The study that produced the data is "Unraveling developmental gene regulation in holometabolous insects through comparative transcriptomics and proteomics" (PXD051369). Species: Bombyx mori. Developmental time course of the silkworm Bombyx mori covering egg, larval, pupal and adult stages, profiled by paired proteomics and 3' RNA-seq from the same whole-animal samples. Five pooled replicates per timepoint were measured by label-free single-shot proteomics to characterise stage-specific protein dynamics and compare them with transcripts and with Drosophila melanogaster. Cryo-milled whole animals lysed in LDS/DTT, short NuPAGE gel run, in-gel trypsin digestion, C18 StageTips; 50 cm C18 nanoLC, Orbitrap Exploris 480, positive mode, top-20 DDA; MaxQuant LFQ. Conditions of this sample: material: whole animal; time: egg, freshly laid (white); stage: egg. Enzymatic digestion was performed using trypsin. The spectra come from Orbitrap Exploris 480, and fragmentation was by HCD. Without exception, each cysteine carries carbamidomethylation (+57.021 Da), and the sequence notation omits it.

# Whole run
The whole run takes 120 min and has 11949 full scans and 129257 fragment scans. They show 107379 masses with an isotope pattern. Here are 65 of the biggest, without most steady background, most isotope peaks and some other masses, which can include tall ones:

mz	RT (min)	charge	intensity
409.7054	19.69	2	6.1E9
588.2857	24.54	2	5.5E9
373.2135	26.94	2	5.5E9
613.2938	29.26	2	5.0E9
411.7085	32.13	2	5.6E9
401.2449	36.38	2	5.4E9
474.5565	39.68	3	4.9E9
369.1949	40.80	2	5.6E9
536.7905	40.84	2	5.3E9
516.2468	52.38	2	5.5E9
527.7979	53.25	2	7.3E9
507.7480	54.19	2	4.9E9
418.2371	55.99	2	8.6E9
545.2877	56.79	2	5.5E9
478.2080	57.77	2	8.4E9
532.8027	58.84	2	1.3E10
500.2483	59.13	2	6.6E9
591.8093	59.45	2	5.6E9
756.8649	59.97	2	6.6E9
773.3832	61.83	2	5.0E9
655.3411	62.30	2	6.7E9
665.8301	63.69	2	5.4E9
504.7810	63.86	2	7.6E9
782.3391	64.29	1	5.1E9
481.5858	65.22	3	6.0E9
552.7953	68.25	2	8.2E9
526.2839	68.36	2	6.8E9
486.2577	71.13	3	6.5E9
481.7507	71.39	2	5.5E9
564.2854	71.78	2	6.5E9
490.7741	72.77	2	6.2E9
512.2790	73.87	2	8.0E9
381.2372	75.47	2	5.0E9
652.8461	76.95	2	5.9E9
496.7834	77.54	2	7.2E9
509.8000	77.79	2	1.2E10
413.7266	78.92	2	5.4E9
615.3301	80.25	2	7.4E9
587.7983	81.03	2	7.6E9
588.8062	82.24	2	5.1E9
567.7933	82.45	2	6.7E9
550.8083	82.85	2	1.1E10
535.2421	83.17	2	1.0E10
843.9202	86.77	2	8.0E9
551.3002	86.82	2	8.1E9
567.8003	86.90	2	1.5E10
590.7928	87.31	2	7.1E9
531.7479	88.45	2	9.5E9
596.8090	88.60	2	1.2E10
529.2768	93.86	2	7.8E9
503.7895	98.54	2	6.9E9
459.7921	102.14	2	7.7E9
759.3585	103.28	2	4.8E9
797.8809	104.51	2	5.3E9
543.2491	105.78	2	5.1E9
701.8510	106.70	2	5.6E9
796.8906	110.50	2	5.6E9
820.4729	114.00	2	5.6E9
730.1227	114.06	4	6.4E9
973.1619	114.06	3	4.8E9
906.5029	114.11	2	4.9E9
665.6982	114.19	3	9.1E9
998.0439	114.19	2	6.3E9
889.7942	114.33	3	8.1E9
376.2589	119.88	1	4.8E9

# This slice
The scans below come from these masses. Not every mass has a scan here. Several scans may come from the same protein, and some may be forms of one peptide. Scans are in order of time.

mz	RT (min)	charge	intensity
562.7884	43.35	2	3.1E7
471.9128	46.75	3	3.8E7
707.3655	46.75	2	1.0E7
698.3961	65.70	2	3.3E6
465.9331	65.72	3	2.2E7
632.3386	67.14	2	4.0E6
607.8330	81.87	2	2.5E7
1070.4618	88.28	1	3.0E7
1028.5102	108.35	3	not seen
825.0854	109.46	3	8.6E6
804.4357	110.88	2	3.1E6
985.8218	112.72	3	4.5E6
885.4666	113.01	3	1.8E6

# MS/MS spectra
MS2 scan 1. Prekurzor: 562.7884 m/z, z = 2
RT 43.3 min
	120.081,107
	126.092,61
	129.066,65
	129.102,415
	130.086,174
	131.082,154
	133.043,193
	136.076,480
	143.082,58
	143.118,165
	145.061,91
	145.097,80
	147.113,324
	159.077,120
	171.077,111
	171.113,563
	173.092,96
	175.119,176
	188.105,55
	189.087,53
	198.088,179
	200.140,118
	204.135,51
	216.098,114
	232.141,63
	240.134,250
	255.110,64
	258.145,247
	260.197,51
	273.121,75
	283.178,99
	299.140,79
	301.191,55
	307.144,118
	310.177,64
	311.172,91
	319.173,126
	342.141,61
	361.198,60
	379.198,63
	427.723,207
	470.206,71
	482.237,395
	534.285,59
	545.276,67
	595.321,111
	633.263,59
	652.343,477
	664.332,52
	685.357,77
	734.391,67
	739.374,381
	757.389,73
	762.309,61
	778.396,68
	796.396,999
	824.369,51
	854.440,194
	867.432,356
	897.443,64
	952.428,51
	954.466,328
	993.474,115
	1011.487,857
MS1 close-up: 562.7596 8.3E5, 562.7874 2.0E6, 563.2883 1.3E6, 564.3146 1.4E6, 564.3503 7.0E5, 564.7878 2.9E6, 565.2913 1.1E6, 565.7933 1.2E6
Proposed peptides:
1) IGSAGSGIYSGR | high, 99%
Source protein: CN hydrolase domain-containing protein (A0A8R2APL8)
Fragment annotation: internal AG at 129.066, internal SA-CO at 131.082, imm(Y) at 136.076, a(2) at 143.118, internal GS at 145.061, internal SA at 159.077, b(2) at 171.113, y(1) at 175.119, internal GSA-H2O at 198.088, internal GSA at 216.098, y(2) at 232.141, b(3)-H2O at 240.134, b(3) at 258.145, internal GSAG at 273.121, b(4)-H2O at 311.172, y(3) at 319.173, y(4) at 482.237, y(5) at 595.321, y(6) at 652.343, y(7) at 739.374, y(8) at 796.396, y(9) at 867.432, y(10) at 954.466, y(11)-H2O at 993.474, y(11) at 1011.487

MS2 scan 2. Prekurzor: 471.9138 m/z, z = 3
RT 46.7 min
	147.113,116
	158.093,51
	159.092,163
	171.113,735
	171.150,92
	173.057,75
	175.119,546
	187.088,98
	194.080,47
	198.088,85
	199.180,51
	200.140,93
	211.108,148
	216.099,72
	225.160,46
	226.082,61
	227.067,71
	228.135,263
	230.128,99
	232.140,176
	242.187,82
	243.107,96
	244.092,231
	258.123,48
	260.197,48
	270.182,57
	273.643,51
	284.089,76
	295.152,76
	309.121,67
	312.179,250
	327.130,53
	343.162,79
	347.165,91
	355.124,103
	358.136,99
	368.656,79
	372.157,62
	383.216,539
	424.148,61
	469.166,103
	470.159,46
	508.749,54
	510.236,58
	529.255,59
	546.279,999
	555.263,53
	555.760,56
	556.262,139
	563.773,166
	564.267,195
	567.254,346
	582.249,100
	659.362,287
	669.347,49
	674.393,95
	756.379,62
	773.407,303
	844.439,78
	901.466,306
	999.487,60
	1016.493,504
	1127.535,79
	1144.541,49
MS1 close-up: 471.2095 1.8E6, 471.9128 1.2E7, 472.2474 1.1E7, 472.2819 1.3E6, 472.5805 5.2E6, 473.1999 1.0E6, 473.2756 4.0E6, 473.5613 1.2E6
Proposed peptides:
1) AVVQDGANIYAHR | high, 99%
Source protein: CN hydrolase domain-containing protein (A0A8R2APL8)
Fragment annotation: y(1)-NH3 at 158.093, b(2) at 171.113, internal DG at 173.057, y(1) at 175.119, internal VQ-CO at 200.140, internal QD-CO at 216.099, internal VQ at 228.135, a(3) at 242.187, internal GAN at 243.107, internal QD at 244.092, b(3) at 270.182, y(4)²⁺ at 273.643, y(2)-NH3 at 295.152, y(2) at 312.179, internal VQD at 343.162, internal DGAN at 358.136, y(3) at 383.216, y(9)²⁺ at 508.749, y(4)-NH3 at 529.255, y(4) at 546.279, y(10)-H2O²⁺ at 563.773, y(10)-NH3²⁺ at 564.267, y(5) at 659.362, y(6)-NH3 at 756.379, y(6) at 773.407, y(7) at 844.439, y(8) at 901.466, y(9) at 1016.493, y(10)-NH3 at 1127.535, y(10) at 1144.541

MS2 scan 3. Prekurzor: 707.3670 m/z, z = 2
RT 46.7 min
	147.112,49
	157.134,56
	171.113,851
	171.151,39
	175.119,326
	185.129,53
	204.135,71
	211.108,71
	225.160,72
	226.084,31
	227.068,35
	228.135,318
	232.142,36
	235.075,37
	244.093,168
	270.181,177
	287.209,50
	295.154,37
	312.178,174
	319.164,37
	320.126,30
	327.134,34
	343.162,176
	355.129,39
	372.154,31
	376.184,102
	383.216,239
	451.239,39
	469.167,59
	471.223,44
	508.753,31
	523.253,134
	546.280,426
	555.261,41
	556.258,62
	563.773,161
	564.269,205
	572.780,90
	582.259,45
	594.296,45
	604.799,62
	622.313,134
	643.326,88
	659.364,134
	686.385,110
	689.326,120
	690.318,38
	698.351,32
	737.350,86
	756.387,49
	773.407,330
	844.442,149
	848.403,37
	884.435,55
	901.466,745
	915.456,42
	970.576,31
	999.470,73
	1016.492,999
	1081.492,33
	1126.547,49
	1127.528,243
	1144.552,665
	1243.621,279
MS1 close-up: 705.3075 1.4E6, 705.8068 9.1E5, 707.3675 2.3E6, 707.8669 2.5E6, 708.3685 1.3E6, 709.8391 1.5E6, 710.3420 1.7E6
Same neutral mass as scan 2, in a different charge state and at about the same time. Recurring here: scan 2's y(4), y(5), y(6), y(7), y(8), y(9), y(9)²⁺ and y(10).
Proposed peptides:
1) AVVQDGANIYAHR | high, 99%
Source protein: CN hydrolase domain-containing protein (A0A8R2APL8)
Fragment annotation: b(2) at 171.113, y(1) at 175.119, internal VQ at 228.135, internal QD at 244.093, b(3) at 270.181, y(2)-NH3 at 295.154, y(2) at 312.178, internal VQD at 343.162, internal QDGA at 372.154, y(3) at 383.216, y(8)²⁺ at 451.239, y(9)²⁺ at 508.753, y(4) at 546.280, y(10)-H2O²⁺ at 563.773, y(10)-NH3²⁺ at 564.269, y(10)²⁺ at 572.780, y(11)²⁺ at 622.313, y(5) at 659.364, y(6)-NH3 at 756.387, y(6) at 773.407, y(7) at 844.442, y(8)-NH3 at 884.435, y(8) at 901.466, y(9)-NH3 at 999.470, y(9) at 1016.492, y(10)-H2O at 1126.547, y(10)-NH3 at 1127.528, y(10) at 1144.552, y(11) at 1243.621

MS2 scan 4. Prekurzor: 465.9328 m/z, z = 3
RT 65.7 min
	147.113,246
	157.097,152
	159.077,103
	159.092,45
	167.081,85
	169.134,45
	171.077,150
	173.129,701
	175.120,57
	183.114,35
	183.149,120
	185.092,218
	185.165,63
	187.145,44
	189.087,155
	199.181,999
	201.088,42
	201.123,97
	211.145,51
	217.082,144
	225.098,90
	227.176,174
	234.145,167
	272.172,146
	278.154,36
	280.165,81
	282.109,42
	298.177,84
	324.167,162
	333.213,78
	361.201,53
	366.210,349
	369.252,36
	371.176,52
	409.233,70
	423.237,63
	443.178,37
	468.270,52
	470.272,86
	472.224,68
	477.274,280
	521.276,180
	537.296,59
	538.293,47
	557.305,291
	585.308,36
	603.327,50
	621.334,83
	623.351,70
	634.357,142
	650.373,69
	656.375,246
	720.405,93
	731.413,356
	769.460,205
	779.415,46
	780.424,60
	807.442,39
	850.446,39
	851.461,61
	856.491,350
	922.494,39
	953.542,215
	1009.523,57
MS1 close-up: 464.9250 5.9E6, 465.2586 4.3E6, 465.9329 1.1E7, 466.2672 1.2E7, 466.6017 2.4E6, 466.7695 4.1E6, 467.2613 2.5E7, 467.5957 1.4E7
Proposed peptides:
1) LITDPSLVSHVSK | high, 99%
Source protein: CN hydrolase domain-containing protein (A0A8R2APL8)
Fragment annotation: y(1) at 147.113, a(2) at 199.181, b(2) at 227.176, y(2) at 234.145, internal PSL-H2O at 280.165, internal PSL at 298.177, internal VSH at 324.167, y(3) at 333.213, internal VSHV at 423.237, y(9)-H2O²⁺ at 468.270, y(4) at 470.272, y(9)²⁺ at 477.274, y(5) at 557.305, y(11)²⁺ at 585.308, internal PSLVSH at 621.334, y(6) at 656.375, y(7) at 769.460, y(8) at 856.491, y(9) at 953.542

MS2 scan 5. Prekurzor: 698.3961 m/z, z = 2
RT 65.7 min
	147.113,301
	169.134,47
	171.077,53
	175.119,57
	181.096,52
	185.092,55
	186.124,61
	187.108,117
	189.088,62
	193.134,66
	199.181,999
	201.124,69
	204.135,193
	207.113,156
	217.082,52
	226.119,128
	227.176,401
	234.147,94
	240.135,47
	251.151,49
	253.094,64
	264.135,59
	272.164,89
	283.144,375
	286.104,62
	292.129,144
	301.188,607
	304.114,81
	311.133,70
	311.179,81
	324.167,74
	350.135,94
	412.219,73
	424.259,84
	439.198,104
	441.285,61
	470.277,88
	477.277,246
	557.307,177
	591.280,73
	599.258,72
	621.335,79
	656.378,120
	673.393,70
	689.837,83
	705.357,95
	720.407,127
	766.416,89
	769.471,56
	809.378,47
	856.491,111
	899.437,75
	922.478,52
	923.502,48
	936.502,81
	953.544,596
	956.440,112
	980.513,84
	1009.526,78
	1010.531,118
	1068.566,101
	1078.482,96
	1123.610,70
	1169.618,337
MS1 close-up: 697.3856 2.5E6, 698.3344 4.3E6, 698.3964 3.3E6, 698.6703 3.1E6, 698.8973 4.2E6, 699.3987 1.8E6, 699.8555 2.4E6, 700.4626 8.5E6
Same neutral mass as scan 4, in a different charge state and at about the same time. The peaks in common include scan 4's y(2), y(4), y(5), y(6), y(7), y(8), y(9) and y(9)²⁺.
Proposed peptides:
1) LITDPSLVSHVSK | high, 99%
Source protein: CN hydrolase domain-containing protein (A0A8R2APL8)
Fragment annotation: y(1) at 147.113, internal PS at 185.092, internal VS at 187.108, internal TD-CO at 189.088, a(2) at 199.181, internal SL at 201.124, internal TD at 217.082, b(2) at 227.176, y(2) at 234.147, internal VSH at 324.167, y(4) at 470.277, y(9)²⁺ at 477.277, y(5) at 557.307, internal PSLVSH at 621.335, y(6) at 656.378, y(7) at 769.471, y(8) at 856.491, y(9) at 953.544, y(10) at 1068.566, y(11) at 1169.618
Likely interfering peptide: FYQYIHDQVGHGAFEPGK, 3+, precursor 698.33. Ions: y(2) at 204.135, y(3) at 301.188, b(3) at 439.198, y(7) at 705.357, y(9) at 899.437

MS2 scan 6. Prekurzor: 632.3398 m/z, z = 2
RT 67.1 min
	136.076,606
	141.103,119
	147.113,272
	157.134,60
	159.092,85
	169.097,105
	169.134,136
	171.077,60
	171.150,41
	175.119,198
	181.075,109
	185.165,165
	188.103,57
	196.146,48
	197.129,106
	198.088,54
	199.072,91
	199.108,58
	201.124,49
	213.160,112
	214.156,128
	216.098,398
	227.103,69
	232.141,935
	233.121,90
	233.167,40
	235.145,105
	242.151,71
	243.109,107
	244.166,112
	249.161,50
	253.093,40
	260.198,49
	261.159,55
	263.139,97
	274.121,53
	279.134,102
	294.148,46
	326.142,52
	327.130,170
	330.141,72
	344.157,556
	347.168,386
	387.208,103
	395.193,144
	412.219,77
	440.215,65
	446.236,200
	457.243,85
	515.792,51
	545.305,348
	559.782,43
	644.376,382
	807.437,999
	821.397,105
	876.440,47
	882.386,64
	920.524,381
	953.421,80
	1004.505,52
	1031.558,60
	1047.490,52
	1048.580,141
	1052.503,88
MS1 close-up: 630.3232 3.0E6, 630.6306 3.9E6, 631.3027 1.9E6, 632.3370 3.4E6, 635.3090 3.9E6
Proposed peptides:
1) TNQIYVVVN(+0.98)GR | high, 99%
Source protein: CN hydrolase domain-containing protein (A0A8R2APL8)
Fragment annotation: imm(Y) at 136.076, y(1) at 175.119, a(2) at 188.103, b(2)-H2O at 198.088, b(2)-NH3 at 199.072, internal QI-CO at 214.156, b(2) at 216.098, y(2) at 232.141, internal YV-CO at 235.145, internal QI at 242.151, internal NQ at 243.109, internal YV at 263.139, b(3)-NH3 at 327.130, y(3)-NH3 at 330.141, b(3) at 344.157, y(3) at 347.168, b(4)-NH3 at 440.215, y(4) at 446.236, b(4) at 457.243, y(5) at 545.305, y(6) at 644.376, y(7) at 807.437, y(8) at 920.524, y(9)-NH3 at 1031.558, y(9) at 1048.580

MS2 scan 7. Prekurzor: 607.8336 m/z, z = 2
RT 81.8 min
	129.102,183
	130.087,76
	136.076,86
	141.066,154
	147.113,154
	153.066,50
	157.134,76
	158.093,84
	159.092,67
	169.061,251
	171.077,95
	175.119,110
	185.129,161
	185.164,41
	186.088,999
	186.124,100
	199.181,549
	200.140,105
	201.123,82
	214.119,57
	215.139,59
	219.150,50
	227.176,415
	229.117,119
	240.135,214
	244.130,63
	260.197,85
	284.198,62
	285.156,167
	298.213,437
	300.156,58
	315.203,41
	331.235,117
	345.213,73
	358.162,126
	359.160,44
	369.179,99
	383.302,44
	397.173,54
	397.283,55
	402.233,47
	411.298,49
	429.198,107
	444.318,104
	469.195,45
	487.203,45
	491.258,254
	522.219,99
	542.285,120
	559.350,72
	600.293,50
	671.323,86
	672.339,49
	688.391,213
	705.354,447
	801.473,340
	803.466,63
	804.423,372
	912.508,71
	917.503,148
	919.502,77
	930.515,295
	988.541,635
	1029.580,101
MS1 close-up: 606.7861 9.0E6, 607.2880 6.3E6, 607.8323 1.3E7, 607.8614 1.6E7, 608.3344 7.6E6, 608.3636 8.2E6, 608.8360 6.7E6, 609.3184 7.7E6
Proposed peptides:
1) ANVEIEDLAIK | high, 99%
Source protein: CN hydrolase domain-containing protein (A0A8R2APL8)
Fragment annotation: y(1)-H2O at 129.102, y(1)-NH3 at 130.087, y(1) at 147.113, a(2) at 158.093, b(2)-NH3 at 169.061, b(2) at 186.088, y(2) at 260.197, b(3) at 285.156, internal DLA at 300.156, y(3) at 331.235, internal IED at 358.162, b(4)-NH3 at 397.173, internal EDLA at 429.198, y(4) at 444.318, internal EIED at 487.203, y(5) at 559.350, y(6) at 688.391, y(7) at 801.473, y(8)-H2O at 912.508, y(8) at 930.515, y(9) at 1029.580
Likely interfering peptide: IIALVVDSSAAR, 2+, precursor 607.86. Ions: y(1) at 175.119, b(2) at 227.176, b(3) at 298.213, b(4) at 411.298, y(5) at 491.258, y(7) at 705.354, y(8) at 804.423, y(9) at 917.503, y(10) at 988.541

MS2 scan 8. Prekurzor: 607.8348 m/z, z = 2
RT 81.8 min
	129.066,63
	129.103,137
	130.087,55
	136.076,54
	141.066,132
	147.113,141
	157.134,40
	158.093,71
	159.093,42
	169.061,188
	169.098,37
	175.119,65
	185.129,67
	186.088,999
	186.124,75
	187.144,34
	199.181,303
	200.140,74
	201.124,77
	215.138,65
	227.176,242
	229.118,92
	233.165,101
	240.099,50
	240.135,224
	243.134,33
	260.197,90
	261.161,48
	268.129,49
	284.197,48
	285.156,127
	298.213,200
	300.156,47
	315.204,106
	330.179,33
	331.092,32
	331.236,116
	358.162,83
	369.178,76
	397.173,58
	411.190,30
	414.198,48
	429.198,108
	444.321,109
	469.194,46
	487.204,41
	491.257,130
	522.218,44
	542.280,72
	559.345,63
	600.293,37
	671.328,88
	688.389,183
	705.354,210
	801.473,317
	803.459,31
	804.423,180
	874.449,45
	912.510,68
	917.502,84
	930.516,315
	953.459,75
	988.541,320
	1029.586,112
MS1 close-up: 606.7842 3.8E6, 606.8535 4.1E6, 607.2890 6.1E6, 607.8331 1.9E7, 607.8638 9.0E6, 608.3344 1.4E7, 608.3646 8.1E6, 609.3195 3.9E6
The same precursor as scan 7 and at about the same time. The peaks in common include that scan's y(2), y(3), y(4), y(5), y(6), y(7), y(8) and y(9).
Proposed peptides:
1) ANVEIEDLAIK | high, 99%
Source protein: CN hydrolase domain-containing protein (A0A8R2APL8)
Fragment annotation: y(1)-H2O at 129.103, y(1)-NH3 at 130.087, y(1) at 147.113, internal LA-CO at 157.134, a(2) at 158.093, b(2)-NH3 at 169.061, internal LA at 185.129, b(2) at 186.088, internal VE-CO at 201.124, internal EI-CO at 215.138, internal VE at 229.118, internal EI at 243.134, y(2) at 260.197, b(3)-NH3 at 268.129, b(3) at 285.156, internal DLA at 300.156, y(3) at 331.236, internal IED at 358.162, b(4)-NH3 at 397.173, b(4) at 414.198, internal EDLA at 429.198, y(4) at 444.321, internal EIED at 487.204, y(5) at 559.345, y(6) at 688.389, y(7) at 801.473, y(8)-H2O at 912.510, y(8) at 930.516, y(9) at 1029.586
Likely interfering peptide: IIALVVDSSAAR, 2+, precursor 607.86. Ions: y(1) at 175.119, b(2) at 227.176, b(3) at 298.213, y(5) at 491.257, y(7) at 705.354, y(8) at 804.423, y(9) at 917.502, y(10) at 988.541

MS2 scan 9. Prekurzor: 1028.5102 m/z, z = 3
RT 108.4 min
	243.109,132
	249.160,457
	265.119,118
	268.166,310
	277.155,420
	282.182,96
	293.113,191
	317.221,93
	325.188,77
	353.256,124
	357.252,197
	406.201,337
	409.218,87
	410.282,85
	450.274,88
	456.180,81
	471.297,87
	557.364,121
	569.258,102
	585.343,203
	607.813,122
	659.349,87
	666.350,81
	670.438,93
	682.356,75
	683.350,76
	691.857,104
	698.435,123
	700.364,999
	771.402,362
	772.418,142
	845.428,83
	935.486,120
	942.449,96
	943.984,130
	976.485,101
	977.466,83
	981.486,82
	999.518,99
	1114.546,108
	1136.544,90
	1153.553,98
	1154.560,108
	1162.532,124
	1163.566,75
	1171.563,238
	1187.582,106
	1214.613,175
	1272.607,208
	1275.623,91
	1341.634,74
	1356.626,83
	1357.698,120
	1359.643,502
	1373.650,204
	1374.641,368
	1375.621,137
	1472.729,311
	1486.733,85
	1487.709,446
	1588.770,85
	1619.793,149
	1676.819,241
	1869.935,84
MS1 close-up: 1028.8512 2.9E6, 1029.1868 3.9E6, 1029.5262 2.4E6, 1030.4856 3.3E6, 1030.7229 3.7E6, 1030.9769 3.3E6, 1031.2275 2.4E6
Proposed peptides:
1) KINLFGESSHTPALTPDLGYFETDFGVK | fairly high, 90%
Source protein: CN hydrolase domain-containing protein (A0A8R2APL8)
Fragment annotation: y(4) at 450.274, b(11)²⁺ at 607.813, y(6) at 666.350, b(13)-NH3²⁺ at 683.350, b(13)²⁺ at 691.857, y(17)²⁺ at 935.486, y(8) at 942.449, y(18)-NH3²⁺ at 977.466, b(19)-NH3²⁺ at 981.486, y(10) at 1162.532, b(11) at 1214.613, y(11) at 1275.623, y(12)-NH3 at 1373.650, y(13) at 1487.709, y(14) at 1588.770, y(17) at 1869.935

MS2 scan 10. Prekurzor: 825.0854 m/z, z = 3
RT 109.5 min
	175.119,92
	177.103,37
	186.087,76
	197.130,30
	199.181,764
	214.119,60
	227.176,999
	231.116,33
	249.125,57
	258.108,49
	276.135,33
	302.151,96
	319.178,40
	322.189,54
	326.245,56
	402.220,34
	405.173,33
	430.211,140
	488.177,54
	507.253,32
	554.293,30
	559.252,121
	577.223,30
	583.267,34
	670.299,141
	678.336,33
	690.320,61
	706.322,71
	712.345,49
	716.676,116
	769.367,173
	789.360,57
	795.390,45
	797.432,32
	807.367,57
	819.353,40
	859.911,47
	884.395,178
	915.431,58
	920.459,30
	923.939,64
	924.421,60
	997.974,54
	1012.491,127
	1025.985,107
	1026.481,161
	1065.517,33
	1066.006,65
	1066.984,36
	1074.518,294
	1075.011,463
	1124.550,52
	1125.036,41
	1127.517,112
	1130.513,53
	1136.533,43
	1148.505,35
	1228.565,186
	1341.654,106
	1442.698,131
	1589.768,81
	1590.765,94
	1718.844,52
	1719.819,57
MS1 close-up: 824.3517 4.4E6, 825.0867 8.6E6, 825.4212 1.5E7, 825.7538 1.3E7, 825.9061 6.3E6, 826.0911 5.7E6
Proposed peptides:
1) LLVPGFQEFTLTDKDVSCTFR | high, 99%
Source protein: CN hydrolase domain-containing protein (A0A8R2APL8)
Fragment annotation: y(1) at 175.119, internal VP at 197.130, a(2) at 199.181, b(2) at 227.176, internal FT at 249.125, internal QE at 258.108, internal FQ at 276.135, internal PGF at 302.151, y(2) at 322.189, b(3) at 326.245, internal PGFQ at 430.211, internal PGFQE at 559.252, y(4) at 583.267, y(5) at 670.299, internal PGFQEF at 706.322, y(18)³⁺ at 716.676, y(6) at 769.367, y(13)²⁺ at 795.390, y(14)²⁺ at 859.911, y(7) at 884.395, y(15)-NH3²⁺ at 915.431, y(15)²⁺ at 923.939, y(8) at 1012.491, y(17)²⁺ at 1025.985, y(17)²⁺ isotope at 1026.481, y(18)-NH3²⁺ at 1066.006, y(18)²⁺ at 1074.518, y(18)²⁺ isotope at 1075.011, y(9) at 1127.517, y(10) at 1228.565, y(11) at 1341.654, y(12) at 1442.698, y(13) at 1589.768, y(13) isotope at 1590.765

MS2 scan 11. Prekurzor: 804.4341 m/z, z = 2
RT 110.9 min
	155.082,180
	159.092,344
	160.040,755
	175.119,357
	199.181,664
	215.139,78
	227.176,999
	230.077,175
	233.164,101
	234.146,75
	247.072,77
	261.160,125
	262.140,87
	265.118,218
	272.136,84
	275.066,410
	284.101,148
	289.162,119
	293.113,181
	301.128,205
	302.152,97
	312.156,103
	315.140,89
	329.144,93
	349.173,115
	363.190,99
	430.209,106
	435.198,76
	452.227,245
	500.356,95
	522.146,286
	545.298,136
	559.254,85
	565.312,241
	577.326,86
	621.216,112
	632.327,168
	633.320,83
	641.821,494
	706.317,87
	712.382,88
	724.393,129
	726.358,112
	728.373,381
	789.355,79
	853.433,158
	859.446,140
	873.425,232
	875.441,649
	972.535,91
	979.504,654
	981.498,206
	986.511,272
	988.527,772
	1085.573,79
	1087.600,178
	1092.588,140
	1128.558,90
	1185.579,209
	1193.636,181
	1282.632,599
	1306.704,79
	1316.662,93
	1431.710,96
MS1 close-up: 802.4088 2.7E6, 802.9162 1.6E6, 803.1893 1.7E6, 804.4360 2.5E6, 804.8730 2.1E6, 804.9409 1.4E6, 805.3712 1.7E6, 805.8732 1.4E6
Against scan 10, the neutral mass is about 865.38 Da lighter. Recurring here: scan 10's b(2). Shifted by that mass, divided by the ion's charge: that scan's y(9) to 262.140 (y(2) here), y(10) to 363.190 (y(3) here), y(12) to 577.326 (y(5) here), y(13) to 724.393 (y(6) here), y(18)²⁺ to 641.821 (y(11)²⁺ here).
Proposed peptides:
1) LLVPGFQEFTLTDK | fairly high, 90%
Source protein: CN hydrolase domain-containing protein (A0A8R2APL8)
Fragment annotation: a(2) at 199.181, b(2) at 227.176, y(2) at 262.140, internal PGF at 302.152, y(3) at 363.190, internal PGFQ at 430.209, internal PGFQE at 559.254, y(5) at 577.326, y(11)²⁺ at 641.821, internal PGFQEF at 706.317, y(6) at 724.393, y(7) at 853.433, y(8) at 981.498, y(9) at 1128.558, y(10) at 1185.579, y(11) at 1282.632

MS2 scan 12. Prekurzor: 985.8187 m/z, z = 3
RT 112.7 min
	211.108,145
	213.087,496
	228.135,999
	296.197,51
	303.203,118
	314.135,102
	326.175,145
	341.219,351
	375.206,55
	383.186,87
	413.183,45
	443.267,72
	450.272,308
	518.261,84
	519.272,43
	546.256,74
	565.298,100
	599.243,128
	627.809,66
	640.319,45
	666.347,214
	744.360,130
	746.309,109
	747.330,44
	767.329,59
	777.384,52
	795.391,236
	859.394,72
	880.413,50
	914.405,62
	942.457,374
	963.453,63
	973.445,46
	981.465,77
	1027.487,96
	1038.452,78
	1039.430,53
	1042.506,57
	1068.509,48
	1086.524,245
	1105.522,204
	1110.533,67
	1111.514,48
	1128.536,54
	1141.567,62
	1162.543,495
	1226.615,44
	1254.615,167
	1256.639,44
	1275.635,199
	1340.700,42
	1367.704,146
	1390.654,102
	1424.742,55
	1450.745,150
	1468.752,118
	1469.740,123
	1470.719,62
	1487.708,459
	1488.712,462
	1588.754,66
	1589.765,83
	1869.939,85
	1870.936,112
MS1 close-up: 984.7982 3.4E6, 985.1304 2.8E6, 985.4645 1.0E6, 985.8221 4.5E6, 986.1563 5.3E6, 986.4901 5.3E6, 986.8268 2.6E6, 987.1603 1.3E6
Against scan 9, the neutral mass is about 128.07 Da lighter. The peaks in common include scan 9's y(4), y(6), y(8), y(10), y(11), y(13), y(14) and y(17). Shifted by that mass, divided by the ion's charge: that scan's b(11) to 1086.524 (b(10) here), b(13)²⁺ to 627.809 (b(12)²⁺ here).
Proposed peptides:
1) INLFGESSHTPALTPDLGYFETDFGVK | high, 99%
Source protein: CN hydrolase domain-containing protein (A0A8R2APL8)
Fragment annotation: b(2)-NH3 at 211.108, internal PD at 213.087, b(2) at 228.135, y(3) at 303.203, internal TPD at 314.135, b(3) at 341.219, internal NLF at 375.206, y(4) at 450.272, internal PDLGY at 546.256, y(5) at 565.298, b(12)²⁺ at 627.809, y(6) at 666.347, y(13)²⁺ at 744.360, y(7)-H2O at 777.384, y(7) at 795.391, y(8) at 942.457, b(10)-H2O at 1068.509, b(10) at 1086.524, y(9) at 1105.522, y(10) at 1162.543, a(12) at 1226.615, b(12) at 1254.615, y(11) at 1275.635, b(13) at 1367.704, y(12) at 1390.654, b(14)-H2O at 1450.745, b(14) at 1468.752, y(13) at 1487.708, y(13) isotope at 1488.712, y(14) at 1588.754, y(14) isotope at 1589.765, y(17) at 1869.939, y(17) isotope at 1870.936

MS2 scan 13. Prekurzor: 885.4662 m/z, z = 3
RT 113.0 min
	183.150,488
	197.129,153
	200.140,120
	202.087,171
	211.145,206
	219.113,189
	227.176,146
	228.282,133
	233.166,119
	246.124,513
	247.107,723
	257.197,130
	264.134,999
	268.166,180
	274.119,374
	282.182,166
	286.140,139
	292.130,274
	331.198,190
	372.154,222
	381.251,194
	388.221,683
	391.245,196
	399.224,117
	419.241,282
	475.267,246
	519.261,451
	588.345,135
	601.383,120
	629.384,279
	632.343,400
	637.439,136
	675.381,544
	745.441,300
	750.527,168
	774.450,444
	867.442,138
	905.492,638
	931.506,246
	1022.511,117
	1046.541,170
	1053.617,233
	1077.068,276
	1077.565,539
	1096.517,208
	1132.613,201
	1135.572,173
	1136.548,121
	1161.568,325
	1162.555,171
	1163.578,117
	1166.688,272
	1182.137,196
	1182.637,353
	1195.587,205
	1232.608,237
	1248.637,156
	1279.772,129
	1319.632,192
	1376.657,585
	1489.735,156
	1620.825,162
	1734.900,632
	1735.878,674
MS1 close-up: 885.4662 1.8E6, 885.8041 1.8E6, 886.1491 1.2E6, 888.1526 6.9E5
Proposed peptides:
1) QYPIPALHPNLYDNIMVSISAAAR | fairly high, 90%
Source protein: CN hydrolase domain-containing protein (A0A8R2APL8)
Fragment annotation: a(2) at 264.134, b(2)-H2O at 274.119, internal IPA at 282.182, b(2) at 292.130, b(3)-NH3 at 372.154, internal PALH at 419.241, y(5) at 475.267, y(6) at 588.345, internal PIPALH at 629.384, y(7) at 675.381, y(8) at 774.450, y(9) at 905.492, y(20)²⁺ at 1077.068, y(20)²⁺ isotope at 1077.565, y(11) at 1132.613, y(22)²⁺ at 1182.137, y(22)²⁺ isotope at 1182.637, y(15)-NH3 at 1620.825, y(16) at 1734.900

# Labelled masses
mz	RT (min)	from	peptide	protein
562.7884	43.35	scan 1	IGSAGSGIYSGR	CN hydrolase domain-containing protein (A0A8R2APL8)
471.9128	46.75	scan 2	AVVQDGANIYAHR	CN hydrolase domain-containing protein (A0A8R2APL8)
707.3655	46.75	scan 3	AVVQDGANIYAHR	CN hydrolase domain-containing protein (A0A8R2APL8)
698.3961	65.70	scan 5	LITDPSLVSHVSK	CN hydrolase domain-containing protein (A0A8R2APL8)
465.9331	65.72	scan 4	LITDPSLVSHVSK	CN hydrolase domain-containing protein (A0A8R2APL8)
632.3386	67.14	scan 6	TNQIYVVVN(+0.98)GR	CN hydrolase domain-containing protein (A0A8R2APL8)
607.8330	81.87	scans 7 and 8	ANVEIEDLAIK	CN hydrolase domain-containing protein (A0A8R2APL8)
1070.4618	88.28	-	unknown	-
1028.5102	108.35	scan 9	KINLFGESSHTPALTPDLGYFETDFGVK	CN hydrolase domain-containing protein (A0A8R2APL8)
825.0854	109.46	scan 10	LLVPGFQEFTLTDKDVSCTFR	CN hydrolase domain-containing protein (A0A8R2APL8)
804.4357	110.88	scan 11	LLVPGFQEFTLTDK	CN hydrolase domain-containing protein (A0A8R2APL8)
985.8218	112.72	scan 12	INLFGESSHTPALTPDLGYFETDFGVK	CN hydrolase domain-containing protein (A0A8R2APL8)
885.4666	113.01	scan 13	QYPIPALHPNLYDNIMVSISAAAR	CN hydrolase domain-containing protein (A0A8R2APL8)

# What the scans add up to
- Scans 1, 2, 3, 4, 5, 6, 7, 8, 9, 10, 11, 12 and 13: 10 peptides of CN hydrolase domain-containing protein (A0A8R2APL8). These scans cover residues 87-121, 161-188, 255-266, 314-347, 363-375 and 404-414 of its 542 residues.